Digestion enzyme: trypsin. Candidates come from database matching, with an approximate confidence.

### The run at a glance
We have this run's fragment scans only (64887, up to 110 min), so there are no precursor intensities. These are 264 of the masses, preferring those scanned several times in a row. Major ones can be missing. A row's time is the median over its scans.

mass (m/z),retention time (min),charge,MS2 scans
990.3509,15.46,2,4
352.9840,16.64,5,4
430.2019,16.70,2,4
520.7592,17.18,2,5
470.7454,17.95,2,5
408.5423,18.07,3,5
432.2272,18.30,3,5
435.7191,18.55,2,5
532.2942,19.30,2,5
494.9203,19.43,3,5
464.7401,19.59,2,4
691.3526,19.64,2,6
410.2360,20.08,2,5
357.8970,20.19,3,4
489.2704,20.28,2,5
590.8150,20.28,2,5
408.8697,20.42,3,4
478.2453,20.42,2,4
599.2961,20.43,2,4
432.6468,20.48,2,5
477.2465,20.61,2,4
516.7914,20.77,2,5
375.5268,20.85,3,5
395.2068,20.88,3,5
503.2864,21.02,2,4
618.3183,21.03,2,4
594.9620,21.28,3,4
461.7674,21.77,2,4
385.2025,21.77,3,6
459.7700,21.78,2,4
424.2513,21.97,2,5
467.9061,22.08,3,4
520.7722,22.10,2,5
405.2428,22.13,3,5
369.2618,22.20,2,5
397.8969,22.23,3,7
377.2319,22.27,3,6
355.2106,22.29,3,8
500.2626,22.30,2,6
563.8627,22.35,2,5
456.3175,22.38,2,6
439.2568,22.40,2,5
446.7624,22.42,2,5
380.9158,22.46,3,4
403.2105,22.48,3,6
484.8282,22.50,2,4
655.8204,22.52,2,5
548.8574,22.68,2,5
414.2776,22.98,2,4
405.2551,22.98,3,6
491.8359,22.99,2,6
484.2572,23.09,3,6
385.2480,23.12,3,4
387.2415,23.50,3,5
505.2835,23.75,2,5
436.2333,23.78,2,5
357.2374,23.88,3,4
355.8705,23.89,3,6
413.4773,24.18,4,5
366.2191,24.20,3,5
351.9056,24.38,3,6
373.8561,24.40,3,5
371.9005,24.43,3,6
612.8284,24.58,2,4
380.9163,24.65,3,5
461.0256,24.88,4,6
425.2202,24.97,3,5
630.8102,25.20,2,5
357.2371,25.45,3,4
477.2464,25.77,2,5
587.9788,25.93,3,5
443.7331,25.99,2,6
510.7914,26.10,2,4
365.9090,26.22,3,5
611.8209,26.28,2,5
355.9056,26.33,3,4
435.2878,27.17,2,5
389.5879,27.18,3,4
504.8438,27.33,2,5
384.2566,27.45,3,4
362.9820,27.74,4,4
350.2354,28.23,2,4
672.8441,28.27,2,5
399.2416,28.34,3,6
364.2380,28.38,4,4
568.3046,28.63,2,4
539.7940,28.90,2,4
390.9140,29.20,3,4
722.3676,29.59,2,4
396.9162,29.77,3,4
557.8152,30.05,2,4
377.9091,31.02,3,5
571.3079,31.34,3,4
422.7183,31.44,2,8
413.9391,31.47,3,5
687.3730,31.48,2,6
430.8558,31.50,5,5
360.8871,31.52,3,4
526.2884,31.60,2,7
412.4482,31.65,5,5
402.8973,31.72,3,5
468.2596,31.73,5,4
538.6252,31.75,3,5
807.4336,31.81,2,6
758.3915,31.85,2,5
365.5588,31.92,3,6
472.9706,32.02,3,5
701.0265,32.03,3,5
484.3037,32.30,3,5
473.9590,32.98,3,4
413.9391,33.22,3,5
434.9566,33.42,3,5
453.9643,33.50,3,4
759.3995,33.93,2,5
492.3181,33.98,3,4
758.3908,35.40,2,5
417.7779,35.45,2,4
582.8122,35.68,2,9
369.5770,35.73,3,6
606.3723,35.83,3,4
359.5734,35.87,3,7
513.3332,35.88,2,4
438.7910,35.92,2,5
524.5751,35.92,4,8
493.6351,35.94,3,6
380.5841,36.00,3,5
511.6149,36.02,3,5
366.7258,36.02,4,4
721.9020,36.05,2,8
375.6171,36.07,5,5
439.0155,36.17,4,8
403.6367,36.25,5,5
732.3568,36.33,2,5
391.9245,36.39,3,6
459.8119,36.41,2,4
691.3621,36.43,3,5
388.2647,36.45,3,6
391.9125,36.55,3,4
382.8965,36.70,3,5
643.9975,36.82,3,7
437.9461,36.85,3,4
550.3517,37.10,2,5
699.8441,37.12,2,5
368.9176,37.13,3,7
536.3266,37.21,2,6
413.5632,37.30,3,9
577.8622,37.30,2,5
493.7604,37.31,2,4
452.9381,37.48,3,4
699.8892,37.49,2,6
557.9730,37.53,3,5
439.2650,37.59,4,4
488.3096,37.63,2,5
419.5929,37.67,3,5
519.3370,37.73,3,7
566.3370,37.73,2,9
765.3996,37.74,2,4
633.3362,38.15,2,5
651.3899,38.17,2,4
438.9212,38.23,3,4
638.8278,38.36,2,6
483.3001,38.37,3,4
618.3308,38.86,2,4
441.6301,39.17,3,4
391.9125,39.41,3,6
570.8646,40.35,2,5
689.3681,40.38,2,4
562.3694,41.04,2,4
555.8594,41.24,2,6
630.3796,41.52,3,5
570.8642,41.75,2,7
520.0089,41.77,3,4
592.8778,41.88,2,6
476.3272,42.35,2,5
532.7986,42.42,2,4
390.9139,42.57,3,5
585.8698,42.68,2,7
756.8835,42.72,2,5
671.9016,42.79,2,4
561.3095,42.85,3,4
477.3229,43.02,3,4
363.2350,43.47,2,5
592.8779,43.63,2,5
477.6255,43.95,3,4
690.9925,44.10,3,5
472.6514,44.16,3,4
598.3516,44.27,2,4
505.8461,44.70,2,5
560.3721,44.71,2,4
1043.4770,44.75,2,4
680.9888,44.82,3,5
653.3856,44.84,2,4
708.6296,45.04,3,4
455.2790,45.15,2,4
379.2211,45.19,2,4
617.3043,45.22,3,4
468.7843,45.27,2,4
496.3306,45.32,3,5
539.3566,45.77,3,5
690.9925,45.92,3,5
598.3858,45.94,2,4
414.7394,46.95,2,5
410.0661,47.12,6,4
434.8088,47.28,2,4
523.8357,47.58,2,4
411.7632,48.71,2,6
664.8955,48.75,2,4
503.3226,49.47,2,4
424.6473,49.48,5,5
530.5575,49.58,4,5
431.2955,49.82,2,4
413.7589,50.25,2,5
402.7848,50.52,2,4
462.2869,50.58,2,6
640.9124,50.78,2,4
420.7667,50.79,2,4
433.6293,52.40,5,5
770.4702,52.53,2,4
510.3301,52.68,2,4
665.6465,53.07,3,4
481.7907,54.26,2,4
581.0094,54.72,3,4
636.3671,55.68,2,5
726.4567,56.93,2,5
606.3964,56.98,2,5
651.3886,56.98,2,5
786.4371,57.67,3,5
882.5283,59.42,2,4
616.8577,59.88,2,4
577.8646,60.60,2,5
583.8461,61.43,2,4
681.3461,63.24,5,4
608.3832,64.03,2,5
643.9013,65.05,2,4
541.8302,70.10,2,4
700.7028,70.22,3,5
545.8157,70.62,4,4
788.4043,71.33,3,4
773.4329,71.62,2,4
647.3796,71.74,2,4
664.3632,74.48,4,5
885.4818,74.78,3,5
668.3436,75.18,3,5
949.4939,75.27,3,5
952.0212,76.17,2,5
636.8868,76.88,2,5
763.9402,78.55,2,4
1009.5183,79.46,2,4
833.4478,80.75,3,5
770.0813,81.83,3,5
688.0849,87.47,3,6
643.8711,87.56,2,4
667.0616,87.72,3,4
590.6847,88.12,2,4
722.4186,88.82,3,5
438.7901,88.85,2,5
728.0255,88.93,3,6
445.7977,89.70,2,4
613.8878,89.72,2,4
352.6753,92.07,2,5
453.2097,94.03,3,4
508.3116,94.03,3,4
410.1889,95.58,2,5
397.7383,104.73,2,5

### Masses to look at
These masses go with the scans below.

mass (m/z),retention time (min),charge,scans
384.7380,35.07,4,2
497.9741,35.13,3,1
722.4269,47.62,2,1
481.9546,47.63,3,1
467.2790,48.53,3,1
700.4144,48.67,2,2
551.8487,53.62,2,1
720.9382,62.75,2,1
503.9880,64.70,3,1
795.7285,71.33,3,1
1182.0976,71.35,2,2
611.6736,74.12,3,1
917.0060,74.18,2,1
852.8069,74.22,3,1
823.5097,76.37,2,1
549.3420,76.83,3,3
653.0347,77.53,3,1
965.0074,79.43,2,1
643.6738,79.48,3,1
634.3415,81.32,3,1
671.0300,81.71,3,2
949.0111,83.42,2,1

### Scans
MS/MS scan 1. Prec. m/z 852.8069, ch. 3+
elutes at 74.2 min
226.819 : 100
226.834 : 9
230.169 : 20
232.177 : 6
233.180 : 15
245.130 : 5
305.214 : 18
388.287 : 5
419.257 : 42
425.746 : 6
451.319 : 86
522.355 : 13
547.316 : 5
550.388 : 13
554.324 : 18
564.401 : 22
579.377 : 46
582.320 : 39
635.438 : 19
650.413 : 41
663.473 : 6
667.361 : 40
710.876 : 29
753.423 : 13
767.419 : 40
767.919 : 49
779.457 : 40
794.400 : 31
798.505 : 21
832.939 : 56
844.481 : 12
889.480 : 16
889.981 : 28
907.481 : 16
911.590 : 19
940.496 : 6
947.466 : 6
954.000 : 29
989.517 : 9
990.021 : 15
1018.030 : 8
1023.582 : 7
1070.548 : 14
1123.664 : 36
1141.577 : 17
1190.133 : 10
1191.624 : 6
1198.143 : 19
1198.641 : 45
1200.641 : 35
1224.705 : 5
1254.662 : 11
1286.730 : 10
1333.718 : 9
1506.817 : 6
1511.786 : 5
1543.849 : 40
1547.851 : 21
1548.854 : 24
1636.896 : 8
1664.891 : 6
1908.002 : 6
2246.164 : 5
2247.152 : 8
Sequences that fit:
1. [TMTpro]-NQFRPLASDSLMIEAGAK[TMTpro], confident, 99%
Marked peaks:
mz,ion
451.319,y1
832.939,b12^2+
767.919,b11^2+ isotope
579.377,y3
419.257,b1
650.413,y4
667.361,b9^2+
767.419,b11^2+
779.457,y5
954.000,b14^2+
710.876,b10^2+
889.981,b13^2+ isotope
305.214,whole tag
889.480,b13^2+
990.021,b15^2+ isotope
522.355,y2
989.517,b15^2+
1333.718,b9
1018.030,b16^2+
1023.582,y7
425.746,b4^2+
547.316,b2
Probably mixed in: [TMTpro]-NYPDIYALK[TMTpro], 2+, precursor 852.99. Ions: y2 564.401, b2 582.320, y3 635.438, b4 794.400, y4 798.505, b5 907.481, y5 911.590, b6 1070.548, y7 1123.664, b7 1141.577, b8 1254.662, y8 1286.730

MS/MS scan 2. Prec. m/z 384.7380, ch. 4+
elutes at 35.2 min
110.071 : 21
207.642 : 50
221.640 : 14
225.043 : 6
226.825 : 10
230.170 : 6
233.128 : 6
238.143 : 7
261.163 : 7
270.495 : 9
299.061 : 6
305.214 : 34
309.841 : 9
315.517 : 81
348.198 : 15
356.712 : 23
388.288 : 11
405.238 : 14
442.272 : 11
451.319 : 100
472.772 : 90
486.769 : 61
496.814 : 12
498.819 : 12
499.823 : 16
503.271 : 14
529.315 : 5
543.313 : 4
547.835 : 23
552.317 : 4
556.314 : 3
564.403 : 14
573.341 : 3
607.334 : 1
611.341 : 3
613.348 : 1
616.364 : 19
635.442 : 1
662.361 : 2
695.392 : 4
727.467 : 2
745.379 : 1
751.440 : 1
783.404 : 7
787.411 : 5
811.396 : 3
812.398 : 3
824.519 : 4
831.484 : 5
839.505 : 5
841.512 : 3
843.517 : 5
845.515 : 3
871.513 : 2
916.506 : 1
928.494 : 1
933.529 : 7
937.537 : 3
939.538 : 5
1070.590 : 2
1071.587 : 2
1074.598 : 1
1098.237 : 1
Sequences that fit:
1. [TMTpro]-HNRPYLK[TMTpro], confident, 99%
Marked peaks:
mz,ion
451.319,y1
486.769,b5^2+
305.214,whole tag
547.835,y6^2+
356.712,b3^2+
110.071,immonium H
348.198,b3-17^2+
405.238,b4^2+
221.640,b1^2+
564.403,y2
442.272,b1
270.495,b4^3+
238.143,b3^3+
543.313,b6^2+
824.519,y4
695.392,b3-17
556.314,b2
727.467,y3

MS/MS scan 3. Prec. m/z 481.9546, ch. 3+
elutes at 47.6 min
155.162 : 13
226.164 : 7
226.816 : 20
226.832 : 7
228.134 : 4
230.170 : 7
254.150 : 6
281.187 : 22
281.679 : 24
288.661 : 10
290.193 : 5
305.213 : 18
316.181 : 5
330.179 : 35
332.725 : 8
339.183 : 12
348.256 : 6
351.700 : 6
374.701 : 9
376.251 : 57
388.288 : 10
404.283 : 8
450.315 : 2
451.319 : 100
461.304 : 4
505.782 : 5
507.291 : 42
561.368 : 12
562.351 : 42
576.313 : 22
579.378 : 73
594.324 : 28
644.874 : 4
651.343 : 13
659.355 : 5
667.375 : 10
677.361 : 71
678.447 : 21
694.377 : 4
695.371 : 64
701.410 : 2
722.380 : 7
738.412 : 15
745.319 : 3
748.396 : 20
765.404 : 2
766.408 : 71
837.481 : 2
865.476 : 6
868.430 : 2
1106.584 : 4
Sequences that fit:
1. [TMTpro]-AMSTAVQK[TMTpro], confident, 99%
Marked peaks:
mz,ion
451.319,y1
579.378,y2
677.361,b4-18
766.408,b5
695.371,b4
376.251,b1
562.351,y2-17
507.291,b2
594.324,b3
281.679,y2-17^2+
576.313,b3-18
678.447,y3
748.396,b5-18
305.213,whole tag
738.412,a5
561.368,y2-18
667.375,a4
226.164,y1^2+
865.476,b6
348.256,a1
290.193,y2^2+
228.134,internal VQ
837.481,a6

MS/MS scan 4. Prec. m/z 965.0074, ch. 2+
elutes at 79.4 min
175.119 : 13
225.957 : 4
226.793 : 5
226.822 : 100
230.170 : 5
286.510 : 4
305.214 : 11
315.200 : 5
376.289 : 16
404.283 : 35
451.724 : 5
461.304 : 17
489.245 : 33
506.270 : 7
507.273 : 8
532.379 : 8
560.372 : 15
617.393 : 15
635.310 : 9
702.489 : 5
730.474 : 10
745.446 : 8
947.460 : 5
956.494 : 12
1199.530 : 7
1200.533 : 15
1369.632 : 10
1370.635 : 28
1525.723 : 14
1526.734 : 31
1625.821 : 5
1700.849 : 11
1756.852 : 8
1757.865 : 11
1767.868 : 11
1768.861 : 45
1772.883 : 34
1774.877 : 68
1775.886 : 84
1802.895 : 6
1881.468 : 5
Sequences that fit:
1. [TMTpro]-VGVGLGTNYEEW[Dioxidation]LR, fairly confident, 90%
Marked peaks:
mz,ion
404.283,b1
489.245,y3-17
461.304,b2
376.289,a1
560.372,b3
617.393,b4
1525.723,y13
175.119,y1
956.494,p-17^2+
305.214,whole tag
730.474,b5
1369.632,y11
635.310,y4
532.379,a3
1199.530,y9
506.270,y3

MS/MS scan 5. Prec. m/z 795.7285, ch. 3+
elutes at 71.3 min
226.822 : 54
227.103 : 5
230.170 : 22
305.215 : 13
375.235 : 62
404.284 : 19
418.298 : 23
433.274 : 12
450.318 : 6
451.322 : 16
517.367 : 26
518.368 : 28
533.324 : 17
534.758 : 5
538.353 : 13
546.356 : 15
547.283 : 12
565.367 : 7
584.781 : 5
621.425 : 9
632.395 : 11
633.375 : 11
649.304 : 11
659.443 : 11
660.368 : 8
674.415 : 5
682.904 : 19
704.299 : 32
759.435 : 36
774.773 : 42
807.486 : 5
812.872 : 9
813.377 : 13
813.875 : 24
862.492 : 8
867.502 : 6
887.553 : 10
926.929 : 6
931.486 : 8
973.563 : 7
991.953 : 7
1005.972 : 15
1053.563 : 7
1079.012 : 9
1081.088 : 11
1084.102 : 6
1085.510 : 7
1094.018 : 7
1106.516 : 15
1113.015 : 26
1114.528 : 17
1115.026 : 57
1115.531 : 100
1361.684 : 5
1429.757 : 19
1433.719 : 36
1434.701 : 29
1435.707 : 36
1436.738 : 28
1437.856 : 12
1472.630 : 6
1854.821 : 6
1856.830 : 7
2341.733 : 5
Sequences that fit:
1. [TMTpro]-VEVETPEENTGDVIGDLSR, carrying a sodium ion in place of a proton (+21.982 Da) at an undetermined site, fairly confident, 90%
Marked peaks:
mz,ion
375.235,y3
759.435,y7
813.875,y15^2+ 2nd isotope
404.284,b1
533.324,b2
813.377,y15^2+ isotope
305.215,whole tag
547.283,y5
632.395,b3
649.304,y12^2+
812.872,y15^2+
931.486,y9
660.368,y6
862.492,b5
926.929,y17^2+

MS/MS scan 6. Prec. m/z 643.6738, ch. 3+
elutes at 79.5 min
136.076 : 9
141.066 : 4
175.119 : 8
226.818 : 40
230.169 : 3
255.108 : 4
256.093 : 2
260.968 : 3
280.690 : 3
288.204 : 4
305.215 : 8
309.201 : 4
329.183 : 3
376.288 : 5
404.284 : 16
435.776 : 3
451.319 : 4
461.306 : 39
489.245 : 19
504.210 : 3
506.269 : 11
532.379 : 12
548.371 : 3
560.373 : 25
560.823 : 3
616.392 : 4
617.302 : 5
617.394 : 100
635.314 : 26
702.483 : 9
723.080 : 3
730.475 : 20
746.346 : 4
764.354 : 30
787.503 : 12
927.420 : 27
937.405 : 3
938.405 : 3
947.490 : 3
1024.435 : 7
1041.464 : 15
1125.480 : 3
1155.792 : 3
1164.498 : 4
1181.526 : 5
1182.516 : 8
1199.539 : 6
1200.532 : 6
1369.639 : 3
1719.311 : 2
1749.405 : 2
The same neutral mass as scan 4, in a different charge state and at about the same time. Shared peaks include scan 4's b3, b4, b5, y1, y3, y4, y9 and y11.
Sequences that fit:
1. [TMTpro]-VGVGLGTNYEEW[Dioxidation]LR, fairly confident, 90%
Marked peaks:
mz,ion
617.394,b4
461.306,b2
764.354,y5
927.420,y6
635.314,y4
560.373,b3
730.475,b5
489.245,y3-17
404.284,b1
1041.464,y7
532.379,a3
787.503,b6
506.269,y3
136.076,immonium Y
702.483,a5
305.215,whole tag
1182.516,y9-17
175.119,y1
1024.435,y7-17
1200.532,y9 isotope
1199.539,y9
376.288,a1
1181.526,y9-18
617.302,y4-18
288.204,y2
746.346,y5-18
1125.480,y8-17
329.183,internal GLGT
1369.639,y11

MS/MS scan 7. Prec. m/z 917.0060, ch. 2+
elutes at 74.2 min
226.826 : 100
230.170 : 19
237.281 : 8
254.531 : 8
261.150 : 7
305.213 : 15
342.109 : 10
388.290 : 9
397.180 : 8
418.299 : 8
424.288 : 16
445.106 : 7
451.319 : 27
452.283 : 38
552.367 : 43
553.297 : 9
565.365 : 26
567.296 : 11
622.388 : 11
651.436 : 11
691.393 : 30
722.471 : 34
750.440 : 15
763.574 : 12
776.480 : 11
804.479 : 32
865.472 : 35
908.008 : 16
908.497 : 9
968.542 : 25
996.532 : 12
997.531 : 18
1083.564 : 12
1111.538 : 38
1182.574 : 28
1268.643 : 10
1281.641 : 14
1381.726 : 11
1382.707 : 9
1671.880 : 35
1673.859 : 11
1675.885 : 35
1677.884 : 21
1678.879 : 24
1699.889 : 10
Sequences that fit:
1. [TMTpro]-FLGQDMDAVTK[TMTpro], confident, 99%
Marked peaks:
mz,ion
552.367,y2
1111.538,b7
452.283,b1
865.472,b5
722.471,y4
1182.574,b8
451.319,y1
565.365,b2
968.542,y6
424.288,a1
908.008,p-18^2+
305.213,whole tag
750.440,b4
1281.641,b9
1083.564,y7
1381.726,y10
622.388,b3
651.436,y3
1268.643,y9
908.497,p-17^2+

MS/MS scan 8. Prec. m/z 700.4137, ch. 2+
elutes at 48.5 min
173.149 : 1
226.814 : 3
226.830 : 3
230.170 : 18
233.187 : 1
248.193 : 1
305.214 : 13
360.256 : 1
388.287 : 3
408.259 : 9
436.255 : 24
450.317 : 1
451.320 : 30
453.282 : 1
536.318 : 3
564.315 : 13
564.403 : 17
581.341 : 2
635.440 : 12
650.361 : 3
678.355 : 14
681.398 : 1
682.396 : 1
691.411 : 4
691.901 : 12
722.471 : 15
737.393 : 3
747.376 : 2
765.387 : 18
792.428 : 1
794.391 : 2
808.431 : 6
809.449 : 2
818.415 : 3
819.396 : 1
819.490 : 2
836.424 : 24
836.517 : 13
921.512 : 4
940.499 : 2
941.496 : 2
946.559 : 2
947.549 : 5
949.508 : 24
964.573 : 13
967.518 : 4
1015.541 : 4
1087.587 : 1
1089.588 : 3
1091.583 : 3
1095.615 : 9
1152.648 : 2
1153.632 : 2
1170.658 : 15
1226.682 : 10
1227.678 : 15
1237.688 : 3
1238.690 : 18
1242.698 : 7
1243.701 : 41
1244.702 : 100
Sequences that fit:
1. [TMTpro]-MQNSALK[TMTpro], confident, 99%
Marked peaks:
mz,ion
451.320,y1
836.424,b5
949.508,b6
436.255,b1
765.387,b4
564.403,y2
722.471,y4
678.355,b3
305.214,whole tag
836.517,y5
564.315,b2
964.573,y6
691.901,p-17^2+
635.440,y3
408.259,a1
808.431,a5
947.549,y6-17
921.512,a6
691.411,p-18^2+
737.393,a4
818.415,b5-18
536.318,a2
650.361,a3
747.376,b4-18
946.559,y6-18
819.490,y5-17
819.396,b5-17

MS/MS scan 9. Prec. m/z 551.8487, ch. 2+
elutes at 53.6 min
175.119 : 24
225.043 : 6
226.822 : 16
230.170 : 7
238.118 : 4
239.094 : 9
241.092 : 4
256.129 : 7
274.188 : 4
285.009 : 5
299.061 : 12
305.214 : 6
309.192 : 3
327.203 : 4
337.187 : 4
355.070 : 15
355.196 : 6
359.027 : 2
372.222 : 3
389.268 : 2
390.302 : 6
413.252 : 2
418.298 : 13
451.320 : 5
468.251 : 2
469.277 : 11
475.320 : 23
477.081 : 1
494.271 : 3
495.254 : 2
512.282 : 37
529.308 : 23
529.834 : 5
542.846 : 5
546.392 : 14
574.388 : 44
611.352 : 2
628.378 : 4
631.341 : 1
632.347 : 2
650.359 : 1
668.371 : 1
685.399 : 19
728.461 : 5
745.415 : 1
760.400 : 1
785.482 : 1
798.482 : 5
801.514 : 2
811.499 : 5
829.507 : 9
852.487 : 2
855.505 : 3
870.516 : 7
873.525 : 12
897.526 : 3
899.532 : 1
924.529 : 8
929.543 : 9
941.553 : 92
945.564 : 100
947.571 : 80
Sequences that fit:
1. [TMTpro]-LGVPGTVR, confident, 99%
Marked peaks:
mz,ion
574.388,b3
512.282,y5-17
175.119,y1
475.320,b2
529.308,y5
685.399,y7
546.392,a3
418.298,b1
829.507,b6
256.129,internal PGT
390.302,a1
305.214,whole tag
355.196,internal VPGT
811.499,b6-18
728.461,b5
542.846,p-18^2+
628.378,y6
238.118,internal PGT-18
274.188,y2
801.514,a6
611.352,y6-17
668.371,y7-17

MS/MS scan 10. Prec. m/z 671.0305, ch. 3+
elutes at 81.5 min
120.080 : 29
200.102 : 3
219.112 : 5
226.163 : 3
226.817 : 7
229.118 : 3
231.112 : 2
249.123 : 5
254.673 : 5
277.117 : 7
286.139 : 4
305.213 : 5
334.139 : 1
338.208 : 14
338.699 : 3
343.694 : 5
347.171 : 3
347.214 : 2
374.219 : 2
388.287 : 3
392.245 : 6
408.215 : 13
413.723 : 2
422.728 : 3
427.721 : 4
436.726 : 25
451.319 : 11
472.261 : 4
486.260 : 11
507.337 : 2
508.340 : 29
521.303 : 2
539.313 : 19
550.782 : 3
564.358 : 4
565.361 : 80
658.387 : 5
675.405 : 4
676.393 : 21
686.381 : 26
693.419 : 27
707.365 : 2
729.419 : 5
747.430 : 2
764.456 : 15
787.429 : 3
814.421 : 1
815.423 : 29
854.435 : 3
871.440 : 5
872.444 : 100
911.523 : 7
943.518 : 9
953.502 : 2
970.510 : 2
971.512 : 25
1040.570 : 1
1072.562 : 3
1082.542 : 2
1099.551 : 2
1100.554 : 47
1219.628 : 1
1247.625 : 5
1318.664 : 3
Sequences that fit:
1. [TMTpro]-SFFEGVEFAQGGK[TMTpro], confident, 99%
Marked peaks:
mz,ion
872.444,b5
565.361,y3
1100.554,b7
508.340,y2
815.423,b4
120.080,immonium F
693.419,y4
686.381,b3
971.512,b6
676.393,y4-17
539.313,b2
764.456,y5
451.319,y1
943.518,a6
277.117,internal FE
911.523,y6
392.245,b1
219.112,internal FA
254.673,y2^2+
1247.625,b8
305.213,whole tag
249.123,internal FE-28
658.387,a3
286.139,internal EGV
675.405,y4-18
200.102,internal AQ
854.435,b5-18
229.118,internal VE
1072.562,a7
1318.664,b9
787.429,a4
338.699,y4-17^2+
347.171,internal FAQ
226.163,y1^2+
521.303,b2-18
374.219,y5-17^2+
953.502,b6-18
747.430,y5-17
347.214,y4^2+
1082.542,b7-18
334.139,internal FEG
1040.570,y7
1219.628,a8

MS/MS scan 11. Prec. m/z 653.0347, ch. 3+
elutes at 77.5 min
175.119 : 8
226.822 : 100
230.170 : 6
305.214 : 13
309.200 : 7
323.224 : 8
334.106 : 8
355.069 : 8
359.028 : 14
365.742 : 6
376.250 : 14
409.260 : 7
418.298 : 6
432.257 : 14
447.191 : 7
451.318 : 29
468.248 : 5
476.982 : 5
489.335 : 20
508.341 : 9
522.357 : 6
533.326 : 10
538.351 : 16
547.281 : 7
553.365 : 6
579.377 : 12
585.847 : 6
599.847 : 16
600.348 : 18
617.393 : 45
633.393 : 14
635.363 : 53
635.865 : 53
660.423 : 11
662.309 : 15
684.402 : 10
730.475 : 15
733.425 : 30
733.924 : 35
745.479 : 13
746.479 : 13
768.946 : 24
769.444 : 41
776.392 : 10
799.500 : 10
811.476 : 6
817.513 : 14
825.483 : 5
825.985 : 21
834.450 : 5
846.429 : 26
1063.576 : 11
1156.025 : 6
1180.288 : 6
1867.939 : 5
Sequences that fit:
1. [TMTpro]-ALQLSMDLENSK[TMTpro], confident, 99%
Marked peaks:
mz,ion
635.363,y3-17
617.393,b3
451.318,y1
489.335,b2
538.351,y2
730.475,b4
376.250,b1
817.513,b5
305.214,whole tag
1063.576,b7
799.500,b5-18
334.106,internal SMD
447.191,internal LSMD
Probably mixed in: [TMTpro]-LRPPSQSQAPVALIAIDDASVR, 4+, precursor 652.87. Ions: y1 175.119, y4 432.257, y5 547.281, y6 662.309, y8 846.429

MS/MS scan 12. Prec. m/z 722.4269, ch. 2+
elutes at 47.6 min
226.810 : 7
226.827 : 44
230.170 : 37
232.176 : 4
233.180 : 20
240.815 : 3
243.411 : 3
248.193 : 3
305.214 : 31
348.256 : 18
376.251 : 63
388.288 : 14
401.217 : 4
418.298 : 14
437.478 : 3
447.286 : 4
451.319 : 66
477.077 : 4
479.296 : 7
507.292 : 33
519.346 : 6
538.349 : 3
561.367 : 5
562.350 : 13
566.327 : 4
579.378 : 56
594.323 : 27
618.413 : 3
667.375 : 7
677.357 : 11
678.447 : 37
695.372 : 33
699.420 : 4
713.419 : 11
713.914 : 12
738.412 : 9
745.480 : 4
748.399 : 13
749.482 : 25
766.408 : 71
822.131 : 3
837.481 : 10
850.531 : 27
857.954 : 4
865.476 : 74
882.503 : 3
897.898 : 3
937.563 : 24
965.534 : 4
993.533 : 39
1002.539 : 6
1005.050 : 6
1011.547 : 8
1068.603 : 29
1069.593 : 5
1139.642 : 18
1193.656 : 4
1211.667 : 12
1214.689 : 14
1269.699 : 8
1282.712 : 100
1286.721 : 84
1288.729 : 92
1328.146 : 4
The same neutral mass as scan 3, at another charge and at about the same time. The peaks in common include that scan's b2, b3, b4, b5, b6, y1, y2 and y3.
Sequences that fit:
1. [TMTpro]-AMSTAVQK[TMTpro], confident, 99%
Marked peaks:
mz,ion
865.476,b6
766.408,b5
451.319,y1
376.251,b1
579.378,y2
993.533,b7
678.447,y3
507.292,b2
695.372,b4
305.214,whole tag
1068.603,y7
594.323,b3
850.531,y5
749.482,y4
937.563,y6
348.256,a1
748.399,b5-18
562.350,y2-17
713.914,p-17^2+
713.419,p-18^2+
677.357,b4-18
837.481,a6
738.412,a5
479.296,a2
667.375,a4
561.367,y2-18
566.327,a3
965.534,a7

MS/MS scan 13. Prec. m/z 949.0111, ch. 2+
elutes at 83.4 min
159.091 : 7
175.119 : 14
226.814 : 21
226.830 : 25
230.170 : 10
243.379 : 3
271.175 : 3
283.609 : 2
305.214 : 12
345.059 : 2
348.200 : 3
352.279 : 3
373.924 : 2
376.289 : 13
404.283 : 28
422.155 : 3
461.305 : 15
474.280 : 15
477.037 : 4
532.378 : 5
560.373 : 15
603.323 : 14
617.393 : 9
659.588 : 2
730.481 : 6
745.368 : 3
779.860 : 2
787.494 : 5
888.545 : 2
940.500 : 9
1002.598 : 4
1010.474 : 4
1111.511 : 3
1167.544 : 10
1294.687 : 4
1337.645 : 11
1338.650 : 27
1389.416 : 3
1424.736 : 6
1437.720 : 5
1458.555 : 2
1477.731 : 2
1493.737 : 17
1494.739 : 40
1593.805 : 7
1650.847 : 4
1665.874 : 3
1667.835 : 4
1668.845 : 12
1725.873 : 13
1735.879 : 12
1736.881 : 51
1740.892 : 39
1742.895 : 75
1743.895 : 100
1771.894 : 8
Compared with scan 6, this peptide measures about 31.99 Da lighter. Recurring here: that scan's b1, b2, b3, b4, b5, b6 and y1. Shifted by that mass: that scan's y3 to 474.280, y4 to 603.323, y9 to 1167.544, y11 to 1337.645.
Sequences that fit:
1. [TMTpro]-VGVGLGTNYEEWLR, confident, 99%
Marked peaks:
mz,ion
404.283,b1
1493.737,y13
461.305,b2
560.373,b3
474.280,y3
603.323,y4
175.119,y1
376.289,a1
305.214,whole tag
1337.645,y11
1167.544,y9
940.500,p-17^2+
617.393,b4
159.091,immonium W
730.481,b5
532.378,a3
787.494,b6
1002.598,b8
1294.687,b10
422.155,internal YEE
271.175,y2-17
888.545,b7

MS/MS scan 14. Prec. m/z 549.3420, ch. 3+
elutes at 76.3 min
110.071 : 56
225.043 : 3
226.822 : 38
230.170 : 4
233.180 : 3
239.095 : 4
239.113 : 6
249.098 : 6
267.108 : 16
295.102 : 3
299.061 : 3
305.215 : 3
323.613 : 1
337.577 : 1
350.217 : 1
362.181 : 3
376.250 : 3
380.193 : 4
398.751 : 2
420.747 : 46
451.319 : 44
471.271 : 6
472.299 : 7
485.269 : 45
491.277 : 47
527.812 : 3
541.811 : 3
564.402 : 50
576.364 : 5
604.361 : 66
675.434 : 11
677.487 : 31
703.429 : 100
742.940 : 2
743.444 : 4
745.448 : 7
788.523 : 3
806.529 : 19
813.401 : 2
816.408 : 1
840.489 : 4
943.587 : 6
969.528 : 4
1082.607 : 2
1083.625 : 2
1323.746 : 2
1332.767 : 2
Sequences that fit:
1. [TMTpro]-ADLVHEILK[TMTpro], confident, 99%
Marked peaks:
mz,ion
703.429,b4
604.361,b3
110.071,immonium H
564.402,y2
491.277,b2
420.747,b5^2+
485.269,b6^2+
451.319,y1
677.487,y3
806.529,y4
267.108,internal HE
675.434,a4
472.299,y5^2+
943.587,y5
239.113,internal HE-28
249.098,internal HE-18
576.364,a3
969.528,b6
380.193,internal HEI
840.489,b5
362.181,internal HEI-18
305.215,whole tag
541.811,b7^2+
376.250,b1
788.523,y4-18
1082.607,b7
350.217,internal LVH

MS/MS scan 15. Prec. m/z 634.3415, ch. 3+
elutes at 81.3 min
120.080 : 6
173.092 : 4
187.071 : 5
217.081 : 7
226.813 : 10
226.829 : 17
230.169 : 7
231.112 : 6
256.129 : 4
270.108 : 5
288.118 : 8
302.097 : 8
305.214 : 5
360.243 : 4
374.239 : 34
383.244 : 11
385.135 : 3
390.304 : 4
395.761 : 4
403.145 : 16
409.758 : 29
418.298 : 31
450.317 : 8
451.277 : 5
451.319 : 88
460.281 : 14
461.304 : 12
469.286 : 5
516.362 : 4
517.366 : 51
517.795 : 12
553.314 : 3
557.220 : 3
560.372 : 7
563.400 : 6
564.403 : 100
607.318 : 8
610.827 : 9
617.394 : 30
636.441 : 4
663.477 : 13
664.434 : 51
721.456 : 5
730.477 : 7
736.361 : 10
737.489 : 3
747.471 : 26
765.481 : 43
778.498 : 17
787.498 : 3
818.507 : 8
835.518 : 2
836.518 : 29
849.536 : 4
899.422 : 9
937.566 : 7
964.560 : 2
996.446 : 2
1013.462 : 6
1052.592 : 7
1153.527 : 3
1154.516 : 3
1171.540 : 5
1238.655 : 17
Sequences that fit:
1. [TMTpro]-VGVGLGTNYEEW[Trp->Kynurenin]LR, doubtful, 35%
Marked peaks:
mz,ion
617.394,b4
461.304,b2
736.361,y5
899.422,y6
607.318,y4
730.477,b5
560.372,b3
1013.462,y7
1171.540,y9
305.214,whole tag
1153.527,y9-18
787.498,b6
1154.516,y9-17
996.446,y7-17

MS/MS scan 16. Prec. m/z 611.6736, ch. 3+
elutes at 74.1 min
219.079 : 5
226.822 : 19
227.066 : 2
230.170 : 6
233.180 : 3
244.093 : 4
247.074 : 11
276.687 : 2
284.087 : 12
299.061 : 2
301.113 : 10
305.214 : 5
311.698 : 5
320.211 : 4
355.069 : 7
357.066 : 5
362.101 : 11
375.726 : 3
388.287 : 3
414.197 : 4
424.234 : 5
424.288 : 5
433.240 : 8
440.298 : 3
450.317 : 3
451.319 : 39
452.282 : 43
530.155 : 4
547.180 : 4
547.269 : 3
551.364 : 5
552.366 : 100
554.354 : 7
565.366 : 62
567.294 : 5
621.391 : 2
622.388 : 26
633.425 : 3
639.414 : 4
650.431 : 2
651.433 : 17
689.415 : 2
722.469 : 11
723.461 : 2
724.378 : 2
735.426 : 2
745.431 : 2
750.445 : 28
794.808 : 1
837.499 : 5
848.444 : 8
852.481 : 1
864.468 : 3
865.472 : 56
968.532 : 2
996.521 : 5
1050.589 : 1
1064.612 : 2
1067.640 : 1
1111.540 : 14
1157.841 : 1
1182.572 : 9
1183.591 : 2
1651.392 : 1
Same neutral mass as scan 7, at another charge and at about the same time. Shared peaks include scan 7's b5, b7, b8, y1, y2, y3, y4 and y6.
Sequences that fit:
1. [TMTpro]-FLGQDMDAVTK[TMTpro], confident, 99%
Marked peaks:
mz,ion
552.366,y2
565.366,b2
865.472,b5
452.282,b1
451.319,y1
750.445,b4
622.388,b3
651.433,y3
1111.540,b7
362.101,internal DMD
722.469,y4
247.074,internal DM
301.113,internal GQD
1182.572,b8
848.444,b5-17
424.288,a1
219.079,internal DM-28
305.214,whole tag
996.521,b6
837.499,y5
414.197,internal LGQD
244.093,internal QD
633.425,y3-18
276.687,y2^2+
968.532,y6

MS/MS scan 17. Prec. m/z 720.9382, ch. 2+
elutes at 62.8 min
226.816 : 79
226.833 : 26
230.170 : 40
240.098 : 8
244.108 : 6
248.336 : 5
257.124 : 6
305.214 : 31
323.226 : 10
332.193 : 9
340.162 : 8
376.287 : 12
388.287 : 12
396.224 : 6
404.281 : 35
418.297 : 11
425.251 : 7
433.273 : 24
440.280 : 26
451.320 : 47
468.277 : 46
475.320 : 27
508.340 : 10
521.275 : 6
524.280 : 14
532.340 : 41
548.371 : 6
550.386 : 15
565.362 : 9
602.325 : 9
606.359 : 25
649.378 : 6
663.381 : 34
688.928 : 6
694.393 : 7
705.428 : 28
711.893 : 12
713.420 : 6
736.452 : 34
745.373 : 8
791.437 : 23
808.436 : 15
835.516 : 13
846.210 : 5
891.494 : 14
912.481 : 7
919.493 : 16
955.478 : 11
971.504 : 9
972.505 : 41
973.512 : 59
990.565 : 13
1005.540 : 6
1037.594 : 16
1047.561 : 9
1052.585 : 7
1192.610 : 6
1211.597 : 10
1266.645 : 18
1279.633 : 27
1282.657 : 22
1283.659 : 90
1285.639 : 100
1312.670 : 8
Sequences that fit:
1. [TMTpro]-VAMVGEVK[TMTpro], confident, 99%
Marked peaks:
mz,ion
451.320,y1
404.281,b1
736.452,y4
305.214,whole tag
705.428,b4
475.320,b2
606.359,b3
1037.594,y7
550.386,y2
891.494,b6
835.516,y5
990.565,b7
376.287,a1

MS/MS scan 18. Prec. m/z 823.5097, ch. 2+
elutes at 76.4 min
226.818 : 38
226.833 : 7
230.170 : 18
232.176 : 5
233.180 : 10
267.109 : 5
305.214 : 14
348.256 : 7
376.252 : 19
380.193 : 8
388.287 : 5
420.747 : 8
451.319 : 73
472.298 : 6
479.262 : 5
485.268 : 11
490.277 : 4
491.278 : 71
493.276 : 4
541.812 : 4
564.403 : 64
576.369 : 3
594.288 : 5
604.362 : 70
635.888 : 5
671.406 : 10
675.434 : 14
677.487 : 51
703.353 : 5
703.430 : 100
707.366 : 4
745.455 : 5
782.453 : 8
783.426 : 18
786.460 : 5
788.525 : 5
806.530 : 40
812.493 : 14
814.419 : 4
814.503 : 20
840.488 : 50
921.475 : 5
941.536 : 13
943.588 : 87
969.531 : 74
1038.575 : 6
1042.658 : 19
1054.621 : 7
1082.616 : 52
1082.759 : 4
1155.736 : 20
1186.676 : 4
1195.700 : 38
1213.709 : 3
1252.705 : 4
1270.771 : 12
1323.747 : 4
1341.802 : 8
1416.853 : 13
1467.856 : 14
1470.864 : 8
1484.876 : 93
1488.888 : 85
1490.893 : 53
The same neutral mass as scan 14, at another charge and at about the same time. Recurring here: scan 14's b7, b7^2+, y1, y2, y3, y4, y5 and y5^2+.
Sequences that fit:
1. [TMTpro]-ADLVHEILK[TMTpro], confident, 99%
Marked peaks:
mz,ion
703.430,b4
943.588,y5
969.531,b6
451.319,y1
491.278,b2
604.362,b3
564.403,y2
1082.616,b7
677.487,y3
840.488,b5
806.530,y4
1195.700,b8
814.503,p-18^2+
1155.736,y7
1042.658,y6
376.252,b1
305.214,whole tag
812.493,a5
675.434,a4
941.536,a6
1270.771,y8
485.268,b6^2+
420.747,b5^2+
380.193,internal HEI
348.256,a1
1054.621,a7
472.298,y5^2+
267.109,internal HE
788.525,y4-18
479.262,internal LVHE
635.888,y8^2+
493.276,internal HEIL
541.812,b7^2+
576.369,a3

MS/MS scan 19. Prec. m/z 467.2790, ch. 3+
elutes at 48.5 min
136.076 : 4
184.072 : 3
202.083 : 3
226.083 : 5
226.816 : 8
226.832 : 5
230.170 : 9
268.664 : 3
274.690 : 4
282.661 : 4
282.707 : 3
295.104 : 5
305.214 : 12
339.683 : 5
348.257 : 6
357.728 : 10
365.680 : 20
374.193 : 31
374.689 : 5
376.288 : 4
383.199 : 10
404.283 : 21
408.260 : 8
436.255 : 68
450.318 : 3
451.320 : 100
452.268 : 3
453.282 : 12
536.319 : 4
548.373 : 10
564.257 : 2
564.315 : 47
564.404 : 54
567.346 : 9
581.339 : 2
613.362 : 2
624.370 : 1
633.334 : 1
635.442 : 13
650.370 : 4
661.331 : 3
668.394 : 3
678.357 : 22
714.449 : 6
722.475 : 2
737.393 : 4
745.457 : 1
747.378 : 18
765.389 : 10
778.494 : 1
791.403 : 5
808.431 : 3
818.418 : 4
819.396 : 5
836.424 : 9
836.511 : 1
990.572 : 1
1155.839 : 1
Same neutral mass as scan 8, at another charge and at about the same time. Shared peaks include that scan's b3, b4, b5, y1, y2, y3, y4 and y5.
Sequences that fit:
1. [TMTpro]-MQNSALK[TMTpro], confident, 99%
Marked peaks:
mz,ion
451.320,y1
436.255,b1
564.404,y2
564.315,b2
678.357,b3
747.378,b4-18
635.442,y3
305.214,whole tag
765.389,b4
836.424,b5
408.260,a1
819.396,b5-17
536.319,a2
737.393,a4
818.418,b5-18
184.072,internal NS-18
808.431,a5
661.331,b3-17
202.083,internal NS
282.707,y2^2+
722.475,y4
836.511,y5

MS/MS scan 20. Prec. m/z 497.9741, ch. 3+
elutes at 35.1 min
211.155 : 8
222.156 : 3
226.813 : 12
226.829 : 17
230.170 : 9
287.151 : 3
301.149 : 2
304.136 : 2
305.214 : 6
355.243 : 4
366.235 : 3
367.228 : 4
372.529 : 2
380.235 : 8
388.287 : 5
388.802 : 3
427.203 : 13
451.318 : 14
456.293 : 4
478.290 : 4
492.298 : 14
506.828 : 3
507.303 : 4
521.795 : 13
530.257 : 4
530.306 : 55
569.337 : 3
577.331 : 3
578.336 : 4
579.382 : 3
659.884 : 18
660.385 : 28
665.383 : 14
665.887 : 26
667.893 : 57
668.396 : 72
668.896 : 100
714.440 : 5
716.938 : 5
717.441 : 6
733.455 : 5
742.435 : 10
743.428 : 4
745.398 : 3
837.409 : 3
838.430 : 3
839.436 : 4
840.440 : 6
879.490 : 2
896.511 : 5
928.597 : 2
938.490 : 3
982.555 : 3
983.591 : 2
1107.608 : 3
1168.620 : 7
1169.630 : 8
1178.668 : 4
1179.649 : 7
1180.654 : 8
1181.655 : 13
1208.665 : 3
Sequences that fit:
1. RVVTFRPGQK[TMTpro], confident, 99%
Marked peaks:
mz,ion
668.896,y9^2+ isotope
668.396,y9^2+
660.385,y9-17^2+ isotope
659.884,y9-17^2+
451.318,y1
492.298,p-17^3+
742.435,b6-17
380.235,b6^2+
305.214,whole tag
733.455,y4
896.511,b8-17
456.293,b4
367.228,y4^2+
355.243,b3
579.382,y2
569.337,y7^2+

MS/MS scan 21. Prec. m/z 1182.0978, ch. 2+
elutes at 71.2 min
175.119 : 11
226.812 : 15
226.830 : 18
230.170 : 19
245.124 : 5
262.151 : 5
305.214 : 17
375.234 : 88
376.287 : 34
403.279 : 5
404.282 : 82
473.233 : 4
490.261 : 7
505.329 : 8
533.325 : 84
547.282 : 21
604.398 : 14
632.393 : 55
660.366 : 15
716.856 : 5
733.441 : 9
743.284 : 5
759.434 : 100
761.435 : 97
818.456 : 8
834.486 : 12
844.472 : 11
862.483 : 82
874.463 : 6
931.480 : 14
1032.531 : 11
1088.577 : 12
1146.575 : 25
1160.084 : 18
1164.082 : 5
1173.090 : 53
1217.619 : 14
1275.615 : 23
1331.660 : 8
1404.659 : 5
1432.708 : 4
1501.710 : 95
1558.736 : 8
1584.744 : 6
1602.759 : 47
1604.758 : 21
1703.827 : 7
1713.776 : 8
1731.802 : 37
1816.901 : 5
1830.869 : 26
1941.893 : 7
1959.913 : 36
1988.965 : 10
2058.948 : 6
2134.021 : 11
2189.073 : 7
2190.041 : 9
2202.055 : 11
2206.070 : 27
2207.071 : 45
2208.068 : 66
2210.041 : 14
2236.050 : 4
Relative to scan 5, the neutral mass is about 21.98 Da lighter. Shared peaks include scan 5's b2, b3, b5, y3, y5, y6, y7 and y9.
Sequences that fit:
1. [TMTpro]-VEVETPEENTGDVIGDLSR, confident, 99%
Marked peaks:
mz,ion
759.434,y7
761.435,b4
1501.710,y14
375.234,y3
533.325,b2
862.483,b5
404.282,b1
632.393,b3
1173.090,p-18^2+
1602.759,y15
1731.802,y16
1959.913,y18
376.287,a1
1830.869,y17
1146.575,y11
1275.615,y12
547.282,y5
1604.758,b12
305.214,whole tag
660.366,y6
931.480,y9
604.398,a3
1217.619,b8
1088.577,b7
834.486,a5
844.472,b5-18
1032.531,y10
175.119,y1
1988.965,b16
733.441,a4
1713.776,y16-18
1331.660,b9
505.329,a2
1703.827,b13
2189.073,b18
1941.893,y18-18
490.261,y4
874.463,y8
1584.744,y15-18
1816.901,b14
245.124,y2-17
1404.659,y13
262.151,y2
1432.708,b10
473.233,y4-17

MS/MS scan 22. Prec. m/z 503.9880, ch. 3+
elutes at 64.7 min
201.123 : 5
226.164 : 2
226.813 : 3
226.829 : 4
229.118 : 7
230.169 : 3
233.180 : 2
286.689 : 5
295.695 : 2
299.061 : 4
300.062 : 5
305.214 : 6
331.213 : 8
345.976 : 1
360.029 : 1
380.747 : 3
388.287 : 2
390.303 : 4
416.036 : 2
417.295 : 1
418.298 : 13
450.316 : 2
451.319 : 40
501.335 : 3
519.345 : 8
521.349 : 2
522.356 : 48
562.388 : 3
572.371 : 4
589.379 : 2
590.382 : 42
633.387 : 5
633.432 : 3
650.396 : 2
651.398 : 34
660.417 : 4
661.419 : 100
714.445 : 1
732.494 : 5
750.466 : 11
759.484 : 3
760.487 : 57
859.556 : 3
Sequences that fit:
1. [TMTpro]-ITAAVVEAK[TMTpro], confident, 99%
Marked peaks:
mz,ion
661.419,b4
760.487,b5
522.356,y2
590.382,b3
451.319,y1
651.398,y3
418.298,b1
750.466,y4
519.345,b2
229.118,internal VE
305.214,whole tag
633.387,y3-18
201.123,internal VE-28
732.494,a5
572.371,b3-18
390.303,a1
859.556,b6
501.335,b2-18
562.388,a3
226.164,y1^2+

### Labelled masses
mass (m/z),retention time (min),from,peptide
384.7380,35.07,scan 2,[TMTpro]-HNRPYLK[TMTpro]
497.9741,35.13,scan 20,RVVTFRPGQK[TMTpro]
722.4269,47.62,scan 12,[TMTpro]-AMSTAVQK[TMTpro]
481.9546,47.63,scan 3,[TMTpro]-AMSTAVQK[TMTpro]
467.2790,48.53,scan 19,[TMTpro]-MQNSALK[TMTpro]
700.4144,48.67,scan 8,[TMTpro]-MQNSALK[TMTpro]
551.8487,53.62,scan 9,[TMTpro]-LGVPGTVR
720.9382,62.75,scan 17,[TMTpro]-VAMVGEVK[TMTpro]
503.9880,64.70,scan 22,[TMTpro]-ITAAVVEAK[TMTpro]
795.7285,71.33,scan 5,[TMTpro]-VEVETPEENTGDVIGDLSR with a sodium ion in place of a proton (+21.982 Da); the site is not settled
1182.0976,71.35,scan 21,[TMTpro]-VEVETPEENTGDVIGDLSR
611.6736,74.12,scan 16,[TMTpro]-FLGQDMDAVTK[TMTpro]
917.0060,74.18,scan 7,[TMTpro]-FLGQDMDAVTK[TMTpro]
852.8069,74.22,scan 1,[TMTpro]-NQFRPLASDSLMIEAGAK[TMTpro]
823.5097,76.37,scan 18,[TMTpro]-ADLVHEILK[TMTpro]
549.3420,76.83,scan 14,[TMTpro]-ADLVHEILK[TMTpro]
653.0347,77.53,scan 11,[TMTpro]-ALQLSMDLENSK[TMTpro]
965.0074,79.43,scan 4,[TMTpro]-VGVGLGTNYEEW[Dioxidation]LR
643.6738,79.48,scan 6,[TMTpro]-VGVGLGTNYEEW[Dioxidation]LR
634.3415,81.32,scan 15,[TMTpro]-VGVGLGTNYEEW[Trp->Kynurenin]LR (only a guess)
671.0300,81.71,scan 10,[TMTpro]-SFFEGVEFAQGGK[TMTpro]
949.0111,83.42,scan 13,[TMTpro]-VGVGLGTNYEEWLR